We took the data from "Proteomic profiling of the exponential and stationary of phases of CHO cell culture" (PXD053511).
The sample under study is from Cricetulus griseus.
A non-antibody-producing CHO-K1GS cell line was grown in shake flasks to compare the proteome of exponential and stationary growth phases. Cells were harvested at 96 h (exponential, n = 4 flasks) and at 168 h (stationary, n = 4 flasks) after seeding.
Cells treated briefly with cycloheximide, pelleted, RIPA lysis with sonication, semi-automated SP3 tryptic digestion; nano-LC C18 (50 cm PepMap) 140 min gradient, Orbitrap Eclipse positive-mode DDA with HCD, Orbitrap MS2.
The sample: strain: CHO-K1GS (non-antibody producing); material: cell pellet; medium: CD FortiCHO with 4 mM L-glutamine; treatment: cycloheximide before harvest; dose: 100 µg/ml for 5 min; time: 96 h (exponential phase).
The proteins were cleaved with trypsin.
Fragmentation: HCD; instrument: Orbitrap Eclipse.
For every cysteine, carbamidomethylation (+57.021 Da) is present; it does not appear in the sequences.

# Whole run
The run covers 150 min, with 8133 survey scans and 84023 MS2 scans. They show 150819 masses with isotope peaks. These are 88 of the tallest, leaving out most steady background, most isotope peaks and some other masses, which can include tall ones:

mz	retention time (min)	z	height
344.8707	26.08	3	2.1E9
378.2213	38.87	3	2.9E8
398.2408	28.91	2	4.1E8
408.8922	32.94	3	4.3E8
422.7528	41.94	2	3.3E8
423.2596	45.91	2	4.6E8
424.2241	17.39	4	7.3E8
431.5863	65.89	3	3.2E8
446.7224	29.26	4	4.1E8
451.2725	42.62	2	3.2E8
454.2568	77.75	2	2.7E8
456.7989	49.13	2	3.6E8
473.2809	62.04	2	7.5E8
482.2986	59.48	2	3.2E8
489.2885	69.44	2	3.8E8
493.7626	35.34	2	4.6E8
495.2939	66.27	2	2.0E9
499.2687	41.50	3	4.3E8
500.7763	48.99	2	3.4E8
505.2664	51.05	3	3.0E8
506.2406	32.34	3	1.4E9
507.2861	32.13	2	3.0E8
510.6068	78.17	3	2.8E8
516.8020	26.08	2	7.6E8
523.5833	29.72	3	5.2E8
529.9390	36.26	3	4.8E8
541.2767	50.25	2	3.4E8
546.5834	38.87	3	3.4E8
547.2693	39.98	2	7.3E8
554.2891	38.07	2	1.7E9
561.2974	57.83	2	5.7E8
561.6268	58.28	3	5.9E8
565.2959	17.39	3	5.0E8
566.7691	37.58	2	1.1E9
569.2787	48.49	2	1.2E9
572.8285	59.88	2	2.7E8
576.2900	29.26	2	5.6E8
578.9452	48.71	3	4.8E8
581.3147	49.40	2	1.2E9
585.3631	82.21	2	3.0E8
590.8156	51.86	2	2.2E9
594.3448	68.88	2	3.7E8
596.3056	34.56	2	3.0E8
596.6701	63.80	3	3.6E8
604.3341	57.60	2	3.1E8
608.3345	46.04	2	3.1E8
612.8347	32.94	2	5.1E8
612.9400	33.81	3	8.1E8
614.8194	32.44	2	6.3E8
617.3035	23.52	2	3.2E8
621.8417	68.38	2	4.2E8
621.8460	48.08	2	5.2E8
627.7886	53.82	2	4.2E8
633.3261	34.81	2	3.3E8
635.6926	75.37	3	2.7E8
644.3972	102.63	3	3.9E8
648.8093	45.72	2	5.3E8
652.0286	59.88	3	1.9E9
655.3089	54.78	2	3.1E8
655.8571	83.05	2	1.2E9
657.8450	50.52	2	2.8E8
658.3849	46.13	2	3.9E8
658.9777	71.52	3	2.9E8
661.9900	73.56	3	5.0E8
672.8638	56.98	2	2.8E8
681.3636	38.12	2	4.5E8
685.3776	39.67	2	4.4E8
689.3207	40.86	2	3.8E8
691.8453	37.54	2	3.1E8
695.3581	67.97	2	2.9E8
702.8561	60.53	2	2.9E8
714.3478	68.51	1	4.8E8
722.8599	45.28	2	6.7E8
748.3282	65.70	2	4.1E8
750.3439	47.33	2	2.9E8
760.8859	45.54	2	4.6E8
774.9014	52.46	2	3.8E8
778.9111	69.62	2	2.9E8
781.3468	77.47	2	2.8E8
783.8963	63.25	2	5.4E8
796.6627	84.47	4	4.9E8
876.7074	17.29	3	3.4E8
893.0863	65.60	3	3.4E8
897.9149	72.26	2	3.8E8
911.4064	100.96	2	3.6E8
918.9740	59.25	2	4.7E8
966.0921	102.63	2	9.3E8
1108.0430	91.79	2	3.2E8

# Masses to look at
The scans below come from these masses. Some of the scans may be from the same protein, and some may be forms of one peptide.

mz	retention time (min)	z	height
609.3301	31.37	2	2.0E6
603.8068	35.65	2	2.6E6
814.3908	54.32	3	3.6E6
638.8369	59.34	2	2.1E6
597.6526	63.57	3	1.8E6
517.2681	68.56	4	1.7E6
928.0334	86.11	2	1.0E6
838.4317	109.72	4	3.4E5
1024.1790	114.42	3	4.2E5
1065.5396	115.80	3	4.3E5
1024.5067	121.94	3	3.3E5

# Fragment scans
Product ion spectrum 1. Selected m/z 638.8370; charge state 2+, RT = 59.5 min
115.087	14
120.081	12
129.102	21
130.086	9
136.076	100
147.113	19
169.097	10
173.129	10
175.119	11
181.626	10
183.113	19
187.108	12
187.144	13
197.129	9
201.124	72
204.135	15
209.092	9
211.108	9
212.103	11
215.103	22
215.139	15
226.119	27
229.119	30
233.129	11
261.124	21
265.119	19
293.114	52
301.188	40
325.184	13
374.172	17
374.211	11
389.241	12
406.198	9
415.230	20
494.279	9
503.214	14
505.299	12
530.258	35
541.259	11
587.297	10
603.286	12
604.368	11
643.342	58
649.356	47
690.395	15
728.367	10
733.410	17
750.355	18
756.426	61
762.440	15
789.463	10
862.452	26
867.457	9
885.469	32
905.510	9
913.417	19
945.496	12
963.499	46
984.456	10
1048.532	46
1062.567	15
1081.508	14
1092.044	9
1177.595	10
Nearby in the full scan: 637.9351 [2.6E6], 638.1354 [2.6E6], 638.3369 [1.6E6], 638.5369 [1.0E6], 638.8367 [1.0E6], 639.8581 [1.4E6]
Peptide call: VDVTEEVSTLGK (confident)
Marked peaks: 963.499 [y9], 862.452 [y8], 215.103 [b2], 129.102 [y1-H2O], 147.113 [y1], 733.410 [y7], 1062.567 [y10], 204.135 [y2], 505.299 [y5], 187.108 [a2], 945.496 [y9-H2O], 604.368 [y6], 1177.595 [y11], 130.086 [y1-NH3]

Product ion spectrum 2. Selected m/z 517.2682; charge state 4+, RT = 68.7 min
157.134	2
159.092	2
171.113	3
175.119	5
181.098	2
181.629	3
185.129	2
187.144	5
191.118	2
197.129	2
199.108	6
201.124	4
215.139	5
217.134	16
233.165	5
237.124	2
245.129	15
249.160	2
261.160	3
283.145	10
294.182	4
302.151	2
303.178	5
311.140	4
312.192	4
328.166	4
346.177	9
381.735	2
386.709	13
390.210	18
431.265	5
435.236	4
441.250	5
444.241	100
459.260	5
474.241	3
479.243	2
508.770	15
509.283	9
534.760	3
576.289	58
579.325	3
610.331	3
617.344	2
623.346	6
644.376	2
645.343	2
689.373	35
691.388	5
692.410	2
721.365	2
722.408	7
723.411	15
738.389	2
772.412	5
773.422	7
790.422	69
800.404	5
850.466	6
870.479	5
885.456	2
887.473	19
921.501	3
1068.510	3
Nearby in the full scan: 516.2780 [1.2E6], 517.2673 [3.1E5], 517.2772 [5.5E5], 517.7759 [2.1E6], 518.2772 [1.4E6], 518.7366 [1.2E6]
Peptide call: LEDLHGFQQLFQTPGHAK (fairly confident)
Marked peaks: 509.283 [y5], 215.139 [a2], 201.124 [y2-NH3], 610.331 [y6], 534.760 [b9(2+)], 1068.510 [b9], 721.365 [y7-NH3], 738.389 [y7], 885.456 [y8]

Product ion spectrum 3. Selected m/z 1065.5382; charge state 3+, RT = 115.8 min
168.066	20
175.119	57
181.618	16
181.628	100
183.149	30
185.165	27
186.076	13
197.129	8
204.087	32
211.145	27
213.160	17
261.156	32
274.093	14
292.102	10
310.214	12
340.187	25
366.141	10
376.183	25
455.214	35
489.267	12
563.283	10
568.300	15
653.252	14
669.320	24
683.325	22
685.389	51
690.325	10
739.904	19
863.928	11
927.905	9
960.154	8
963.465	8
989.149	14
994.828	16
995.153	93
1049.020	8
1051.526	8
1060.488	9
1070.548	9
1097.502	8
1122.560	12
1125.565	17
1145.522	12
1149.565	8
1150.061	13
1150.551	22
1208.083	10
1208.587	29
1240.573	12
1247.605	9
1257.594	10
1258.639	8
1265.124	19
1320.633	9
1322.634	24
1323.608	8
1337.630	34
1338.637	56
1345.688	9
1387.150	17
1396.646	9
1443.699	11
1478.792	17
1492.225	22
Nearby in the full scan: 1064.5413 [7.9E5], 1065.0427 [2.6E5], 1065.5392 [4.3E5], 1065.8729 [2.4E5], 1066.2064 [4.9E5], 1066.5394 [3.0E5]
Peptide call: VLPLEDLDGFQELFQIPDHSTDPVIDNK (fairly confident)
Marked peaks: 685.389 [y6], 455.214 [internal PLED], 1337.630 [y12], 261.156 [y2], 185.165 [a2], 340.187 [internal PLE], 376.183 [y3], 669.320 [y12(2+)], 1150.551 [y20(2+)], 683.325 [internal PLEDLD], 213.160 [b2], 1125.565 [y10], 568.300 [internal PLEDL], 653.252 [internal PDHSTD], 310.214 [b3], 489.267 [y4], 1240.573 [y11], 563.283 [y10(2+)], 1208.083 [y21(2+)]

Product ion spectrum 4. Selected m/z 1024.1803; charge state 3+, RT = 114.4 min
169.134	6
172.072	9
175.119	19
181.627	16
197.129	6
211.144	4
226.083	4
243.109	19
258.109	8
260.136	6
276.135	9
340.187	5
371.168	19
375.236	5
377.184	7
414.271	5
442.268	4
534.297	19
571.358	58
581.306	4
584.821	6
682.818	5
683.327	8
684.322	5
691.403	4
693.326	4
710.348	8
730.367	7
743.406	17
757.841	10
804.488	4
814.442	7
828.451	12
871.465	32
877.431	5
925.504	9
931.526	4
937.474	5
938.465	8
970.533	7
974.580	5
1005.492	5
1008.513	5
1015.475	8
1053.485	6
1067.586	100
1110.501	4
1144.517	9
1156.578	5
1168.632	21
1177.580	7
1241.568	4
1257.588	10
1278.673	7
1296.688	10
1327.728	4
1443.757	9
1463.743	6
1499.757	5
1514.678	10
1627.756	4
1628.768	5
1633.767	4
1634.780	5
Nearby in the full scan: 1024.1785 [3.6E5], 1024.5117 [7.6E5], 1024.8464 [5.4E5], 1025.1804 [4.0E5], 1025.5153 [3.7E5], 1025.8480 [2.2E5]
Peptide call: NGAQPLEDLDGFQELFQTPVGAGDPVTVR (confident)
Marked peaks: 1067.586 [y11], 571.358 [y5], 871.465 [y9], 1168.632 [y12], 243.109 [b3], 534.297 [y11(2+)], 371.168 [b4], 175.119 [y1], 743.406 [y7], 1257.588 [b12], 1514.678 [b14], 1296.688 [y13], 276.135 [internal FQ], 172.072 [b2], 1443.757 [y14], 683.327 [internal PLEDLD], 710.348 [b7], 938.465 [b9], 258.109 [internal QE], 814.442 [y8], 1278.673 [y13-H2O], 377.184 [internal FQT], 970.533 [y10], 169.134 [internal PV-CO], 197.129 [internal PV], 584.821 [y12(2+)], 1053.485 [b10], 1628.768 [b15 M+1], 340.187 [internal PLE], 375.236 [y3], 581.306 [b6], 693.326 [b7-NH3], 226.083 [b3-NH3], 211.144 [internal PL], 1627.756 [b15], 1110.501 [b11]

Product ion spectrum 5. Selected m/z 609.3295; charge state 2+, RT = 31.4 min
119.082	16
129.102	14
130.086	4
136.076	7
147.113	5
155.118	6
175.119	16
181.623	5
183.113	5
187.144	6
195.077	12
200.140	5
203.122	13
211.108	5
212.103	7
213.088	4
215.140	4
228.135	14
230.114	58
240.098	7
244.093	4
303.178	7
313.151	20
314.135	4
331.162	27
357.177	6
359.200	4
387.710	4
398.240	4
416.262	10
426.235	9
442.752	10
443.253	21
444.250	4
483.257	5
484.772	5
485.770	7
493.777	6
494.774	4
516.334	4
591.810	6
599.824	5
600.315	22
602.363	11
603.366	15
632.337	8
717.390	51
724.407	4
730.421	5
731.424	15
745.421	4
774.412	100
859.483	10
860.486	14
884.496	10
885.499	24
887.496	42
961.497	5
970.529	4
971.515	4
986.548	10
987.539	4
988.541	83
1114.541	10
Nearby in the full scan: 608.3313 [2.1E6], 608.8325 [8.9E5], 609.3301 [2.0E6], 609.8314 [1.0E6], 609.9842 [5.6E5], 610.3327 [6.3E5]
Peptide call: TQTLGPSASVTR (fairly confident)
Marked peaks: 774.412 [y8], 988.541 [y10], 230.114 [b2], 717.390 [y7], 887.496 [y9], 331.162 [b3], 313.151 [b3-H2O], 175.119 [y1], 426.235 [b4-H2O], 485.770 [y10-H2O(2+)], 212.103 [b2-H2O], 187.144 [internal TL-CO], 483.257 [b5-H2O], 215.140 [internal TL], 359.200 [y7(2+)], 971.515 [y10-NH3], 213.088 [b2-NH3], 494.774 [y10(2+)], 314.135 [b3-NH3], 444.250 [b4], 387.710 [y8(2+)], 970.529 [y10-H2O]
Likely also present: LNEQQSVLQR (2+), giving 228.135 [b2], 303.178 [y2], 357.177 [b3], 416.262 [y3], 602.363 [y5], 730.421 [y6]

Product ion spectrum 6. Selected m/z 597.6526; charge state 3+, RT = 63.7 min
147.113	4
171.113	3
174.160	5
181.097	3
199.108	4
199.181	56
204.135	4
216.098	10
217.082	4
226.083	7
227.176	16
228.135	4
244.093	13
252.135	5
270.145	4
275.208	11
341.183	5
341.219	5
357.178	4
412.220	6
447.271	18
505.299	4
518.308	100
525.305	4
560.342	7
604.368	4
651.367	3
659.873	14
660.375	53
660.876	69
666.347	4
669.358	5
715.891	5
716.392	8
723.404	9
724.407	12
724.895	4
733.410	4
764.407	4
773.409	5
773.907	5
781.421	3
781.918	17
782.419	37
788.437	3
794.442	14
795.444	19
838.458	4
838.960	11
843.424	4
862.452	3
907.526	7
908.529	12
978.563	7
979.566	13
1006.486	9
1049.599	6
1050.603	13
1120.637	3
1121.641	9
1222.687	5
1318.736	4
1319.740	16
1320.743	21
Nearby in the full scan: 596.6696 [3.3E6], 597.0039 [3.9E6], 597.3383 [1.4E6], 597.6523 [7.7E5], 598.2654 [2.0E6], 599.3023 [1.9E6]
Relative to scan 1, this peptide measures about 514.28 Da heavier. Shared peaks include scan 1's y1, y2, y5, y6, y7 and y8.
Peptide call: TDLGKVDVTEEVSTLGK (fairly confident)
Marked peaks: 147.113 [y1], 505.299 [y5], 733.410 [y7], 217.082 [b2], 604.368 [y6], 204.135 [y2], 862.452 [y8]

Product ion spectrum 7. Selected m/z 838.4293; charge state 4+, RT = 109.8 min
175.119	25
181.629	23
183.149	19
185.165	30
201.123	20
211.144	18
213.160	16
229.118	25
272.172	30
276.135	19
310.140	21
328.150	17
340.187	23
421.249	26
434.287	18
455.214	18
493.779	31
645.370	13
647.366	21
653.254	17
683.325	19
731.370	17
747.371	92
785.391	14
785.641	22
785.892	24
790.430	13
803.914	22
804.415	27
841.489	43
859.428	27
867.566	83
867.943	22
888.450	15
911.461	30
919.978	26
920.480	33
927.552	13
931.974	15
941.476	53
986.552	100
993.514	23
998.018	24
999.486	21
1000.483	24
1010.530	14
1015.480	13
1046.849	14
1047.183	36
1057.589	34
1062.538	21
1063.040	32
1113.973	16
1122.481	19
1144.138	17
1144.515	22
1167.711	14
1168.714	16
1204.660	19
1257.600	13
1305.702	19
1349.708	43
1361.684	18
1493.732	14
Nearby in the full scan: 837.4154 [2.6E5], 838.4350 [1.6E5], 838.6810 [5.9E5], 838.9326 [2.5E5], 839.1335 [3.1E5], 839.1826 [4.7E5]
Compared with scan 3, this peptide measures about 156.10 Da heavier. Shared peaks include that scan's b2. Shifted by that mass, divided by the ion's charge: that scan's y4 to 645.370 (y5 here), y6 to 841.489 (y7 here), y12 to 1493.732 (y13 here), y12(2+) to 747.371 (y13(2+) here).
Peptide call: VLPLEDLDGFQELFQIPDHSTDPVIDNKR (fairly confident)
Marked peaks: 747.371 [y13(2+)], 941.476 [y16(2+)], 841.489 [y7], 1047.183 [y27(3+) M+1], 1063.040 [y18(2+) M+1], 185.165 [a2], 804.415 [y14(2+) M+1], 859.428 [y15-NH3(2+)], 421.249 [y7(2+)], 175.119 [y1], 785.892 [y27(4+) M+2], 998.018 [y17(2+)], 340.187 [internal PLE], 785.641 [y27(4+) M+1], 867.943 [y15(2+)], 803.914 [y14(2+)], 1062.538 [y18(2+)], 683.325 [internal PLEDLD], 455.214 [internal PLED], 653.254 [internal PDHSTD], 213.160 [b2], 785.391 [y27(4+)], 1046.849 [y27(3+)], 1493.732 [y13], 645.370 [y5]
Likely also present: VETGVLKPGMVVTFAPVNVTTEVK (3+), giving 229.118 [b2], 790.430 [y7], 986.552 [y9], 1057.589 [y10], 1204.660 [y11], 1305.702 [y12]

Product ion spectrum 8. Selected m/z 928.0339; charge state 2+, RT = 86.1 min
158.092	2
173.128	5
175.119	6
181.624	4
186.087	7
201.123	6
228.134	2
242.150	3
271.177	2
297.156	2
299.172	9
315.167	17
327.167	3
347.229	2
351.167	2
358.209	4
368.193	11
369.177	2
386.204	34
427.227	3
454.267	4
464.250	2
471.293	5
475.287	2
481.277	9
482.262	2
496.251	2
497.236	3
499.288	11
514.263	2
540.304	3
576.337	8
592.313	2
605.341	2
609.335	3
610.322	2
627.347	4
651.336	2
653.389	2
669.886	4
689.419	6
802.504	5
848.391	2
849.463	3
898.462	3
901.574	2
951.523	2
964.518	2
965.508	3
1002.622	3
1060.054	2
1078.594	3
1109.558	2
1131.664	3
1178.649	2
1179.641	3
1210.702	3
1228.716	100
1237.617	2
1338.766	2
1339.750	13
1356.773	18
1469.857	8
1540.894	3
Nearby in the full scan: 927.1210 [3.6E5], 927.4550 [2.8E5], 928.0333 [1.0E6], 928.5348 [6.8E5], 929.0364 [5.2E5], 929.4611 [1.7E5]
Peptide call: SINALQPETVIITQSLK (confident)
Marked peaks: 1228.716 [y11], 386.204 [b4], 1356.773 [y12], 315.167 [b3], 1339.750 [y12-NH3], 499.288 [b5], 368.193 [b4-H2O], 481.277 [b5-H2O], 299.172 [internal INA], 1469.857 [y13], 576.337 [y5], 186.087 [internal NA], 689.419 [y6], 201.123 [b2], 471.293 [a5], 173.128 [a2], 802.504 [y7], 627.347 [b6], 669.886 [y12-H2O(2+)], 358.209 [a4], 540.304 [internal PETVI], 1002.622 [y9], 427.227 [internal NALQ], 609.335 [b6-H2O], 1540.894 [y14], 1210.702 [y11-H2O], 242.150 [internal LQ], 1131.664 [y10], 482.262 [b5-NH3], 1338.766 [y12-H2O], 610.322 [b6-NH3], 347.229 [y3], 475.287 [y4], 369.177 [b4-NH3], 653.389 [internal PETVII], 297.156 [b3-H2O], 158.092 [internal NA-CO], 228.134 [internal IN], 901.574 [y8]

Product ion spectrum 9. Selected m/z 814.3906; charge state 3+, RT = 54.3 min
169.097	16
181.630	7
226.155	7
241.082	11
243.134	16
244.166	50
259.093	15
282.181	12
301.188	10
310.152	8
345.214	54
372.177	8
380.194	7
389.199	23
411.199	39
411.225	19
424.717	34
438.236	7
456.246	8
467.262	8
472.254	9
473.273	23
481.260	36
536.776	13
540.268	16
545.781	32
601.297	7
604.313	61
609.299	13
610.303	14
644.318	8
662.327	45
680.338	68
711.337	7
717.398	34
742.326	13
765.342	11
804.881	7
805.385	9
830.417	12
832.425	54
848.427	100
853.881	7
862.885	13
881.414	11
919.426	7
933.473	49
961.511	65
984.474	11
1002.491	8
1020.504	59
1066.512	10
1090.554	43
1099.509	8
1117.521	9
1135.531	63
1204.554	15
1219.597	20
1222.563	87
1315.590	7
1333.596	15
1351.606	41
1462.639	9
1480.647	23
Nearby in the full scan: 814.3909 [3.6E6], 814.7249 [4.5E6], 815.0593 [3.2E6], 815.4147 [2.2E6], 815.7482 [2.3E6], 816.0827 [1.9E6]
Peptide call: ATHTPTAPALEESDSTDIMQTPK (confident)
Marked peaks: 848.427 [b9], 1222.563 [y11], 680.338 [b7], 961.511 [b10], 1135.531 [y10], 604.313 [y5], 1020.504 [y9], 345.214 [y3], 832.425 [y7], 244.166 [y2], 933.473 [y8], 662.327 [b7-H2O], 1090.554 [b11], 1351.606 [y12], 411.199 [b4], 481.260 [b10(2+)], 717.398 [y6], 424.717 [b9(2+)], 545.781 [b11(2+)], 389.199 [b8(2+)], 1480.647 [y13], 473.273 [y4], 1219.597 [b12], 411.225 [internal PALE], 169.097 [internal AP], 540.268 [internal PALEE], 243.134 [internal LE], 259.093 [internal EE], 1333.596 [y12-H2O], 1204.554 [y11-H2O], 610.303 [b12(2+)], 609.299 [b6], 536.776 [b11-H2O(2+)], 862.885 [b17(2+)], 830.417 [b9-H2O], 282.181 [internal PAL], 881.414 [y16(2+)], 241.082 [internal EE-H2O], 1066.512 [y20(2+)], 472.254 [b10-H2O(2+)], 1117.521 [y10-H2O], 1462.639 [y13-H2O], 310.152 [b3], 456.246 [y4-NH3], 372.177 [internal LEE], 1099.509 [b21(2+)], 1002.491 [y9-H2O], 853.881 [b17-H2O(2+)], 226.155 [y2-H2O], 711.337 [b14(2+)], 919.426 [b18(2+)], 438.236 [internal PTAPA], 601.297 [b12-H2O(2+)], 380.194 [b8-H2O(2+)]

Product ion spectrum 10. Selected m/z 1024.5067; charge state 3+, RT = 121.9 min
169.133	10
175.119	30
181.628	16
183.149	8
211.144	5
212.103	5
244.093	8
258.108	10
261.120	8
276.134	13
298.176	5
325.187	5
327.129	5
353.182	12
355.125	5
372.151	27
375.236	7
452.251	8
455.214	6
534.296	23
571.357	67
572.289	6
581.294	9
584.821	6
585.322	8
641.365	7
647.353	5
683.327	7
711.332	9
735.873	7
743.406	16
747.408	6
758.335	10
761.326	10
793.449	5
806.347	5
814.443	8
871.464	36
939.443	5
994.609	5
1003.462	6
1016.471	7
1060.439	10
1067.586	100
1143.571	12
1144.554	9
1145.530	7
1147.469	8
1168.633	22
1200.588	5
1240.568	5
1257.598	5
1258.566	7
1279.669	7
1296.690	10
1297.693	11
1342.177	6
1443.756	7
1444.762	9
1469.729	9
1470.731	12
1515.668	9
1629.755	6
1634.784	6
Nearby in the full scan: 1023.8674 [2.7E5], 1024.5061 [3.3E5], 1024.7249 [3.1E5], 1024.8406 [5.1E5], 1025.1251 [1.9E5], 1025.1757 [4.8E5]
Compared with scan 4, the neutral mass is about 0.98 Da heavier. Shared peaks include scan 4's y8, y9, y11, y11(2+), y12, y12(2+), y13 and y14. Shifted by that mass: that scan's b3 to 244.093, b4 to 372.151, b7 to 711.332, b9 to 939.443, b12 to 1258.566.
Peptide call: N(+0.98)GAQPLEDLDGFQELFQTPVGAGDPVTVR (fairly confident)
Marked peaks: 1067.586 [y11], 571.357 [y5], 871.464 [y9], 175.119 [y1], 372.151 [b4], 534.296 [y11(2+)], 1168.633 [y12], 743.406 [y7], 276.134 [internal FQ], 1297.693 [y13 M+1], 258.108 [internal QE], 1296.690 [y13], 711.332 [b7], 1515.668 [b14], 1469.729 [y28-H2O(2+)], 1444.762 [y14 M+1], 244.093 [b3], 814.443 [y8], 585.322 [y12(2+) M+1], 183.149 [internal PL-CO], 375.236 [y3], 1258.566 [b12], 683.327 [internal PLEDLD], 1279.669 [y13-NH3], 1443.756 [y14], 1342.177 [y25-NH3(2+)], 455.214 [internal PLED], 584.821 [y12(2+)], 211.144 [internal PL], 325.187 [internal PVGA], 298.176 [internal TPV], 939.443 [b9], 355.125 [b4-NH3]

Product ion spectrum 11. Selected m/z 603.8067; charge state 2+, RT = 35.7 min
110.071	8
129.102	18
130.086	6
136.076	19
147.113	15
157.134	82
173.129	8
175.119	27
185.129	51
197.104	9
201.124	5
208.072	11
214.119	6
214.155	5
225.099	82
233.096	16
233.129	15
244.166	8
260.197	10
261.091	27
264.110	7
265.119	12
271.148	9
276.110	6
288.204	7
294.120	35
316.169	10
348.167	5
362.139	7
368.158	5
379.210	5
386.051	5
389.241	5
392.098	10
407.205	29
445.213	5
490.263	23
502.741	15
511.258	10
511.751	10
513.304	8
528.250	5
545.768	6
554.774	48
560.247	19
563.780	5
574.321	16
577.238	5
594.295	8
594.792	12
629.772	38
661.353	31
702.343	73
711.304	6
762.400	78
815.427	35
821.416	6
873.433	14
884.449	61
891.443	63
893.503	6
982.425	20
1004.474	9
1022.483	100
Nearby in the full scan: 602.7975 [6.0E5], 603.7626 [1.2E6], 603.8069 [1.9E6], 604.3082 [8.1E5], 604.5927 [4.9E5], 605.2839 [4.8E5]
Peptide call: AIMETSGQELK (confident)
Marked peaks: 1022.483 [y9], 157.134 [a2], 762.400 [y7], 891.443 [y8], 185.129 [b2], 661.353 [y6], 261.091 [internal ME], 129.102 [y1-H2O], 574.321 [y5], 233.096 [internal ME-CO], 147.113 [y1], 502.741 [y9-H2O(2+)], 873.433 [y8-H2O], 511.751 [y9(2+)], 260.197 [y2], 316.169 [b3], 1004.474 [y9-H2O], 362.139 [internal MET], 130.086 [y1-NH3], 389.241 [y3], 528.250 [b5-H2O], 445.213 [b4]

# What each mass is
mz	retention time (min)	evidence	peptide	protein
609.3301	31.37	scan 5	TQTLGPSASVTR	Mki67
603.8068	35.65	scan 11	AIMETSGQELK	Mki67
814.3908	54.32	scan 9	ATHTPTAPALEESDSTDIMQTPK	Mki67
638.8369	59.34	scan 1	VDVTEEVSTLGK	Mki67
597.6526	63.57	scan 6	TDLGKVDVTEEVSTLGK	Mki67
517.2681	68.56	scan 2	LEDLHGFQQLFQTPGHAK	Mki67
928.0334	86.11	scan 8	SINALQPETVIITQSLK	Mki67
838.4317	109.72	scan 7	VLPLEDLDGFQELFQIPDHSTDPVIDNKR	Mki67
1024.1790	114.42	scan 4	NGAQPLEDLDGFQELFQTPVGAGDPVTVR	Mki67
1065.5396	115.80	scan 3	VLPLEDLDGFQELFQIPDHSTDPVIDNK	Mki67
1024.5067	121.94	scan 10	N(+0.98)GAQPLEDLDGFQELFQTPVGAGDPVTVR	Mki67

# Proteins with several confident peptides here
- Scans 1, 2, 3, 4, 5, 6, 7, 8, 9, 10 and 11: 10 peptides of Proliferation marker protein Ki-67 isoform X4 (Mki67, A0A9J7JL39). These scans cover residues 1538-1560, 1636-1652, 1701-1729, 1795-1805, 1856-1872, 1946-1963, 2060-2088 and 2158-2169 of its 3583 residues.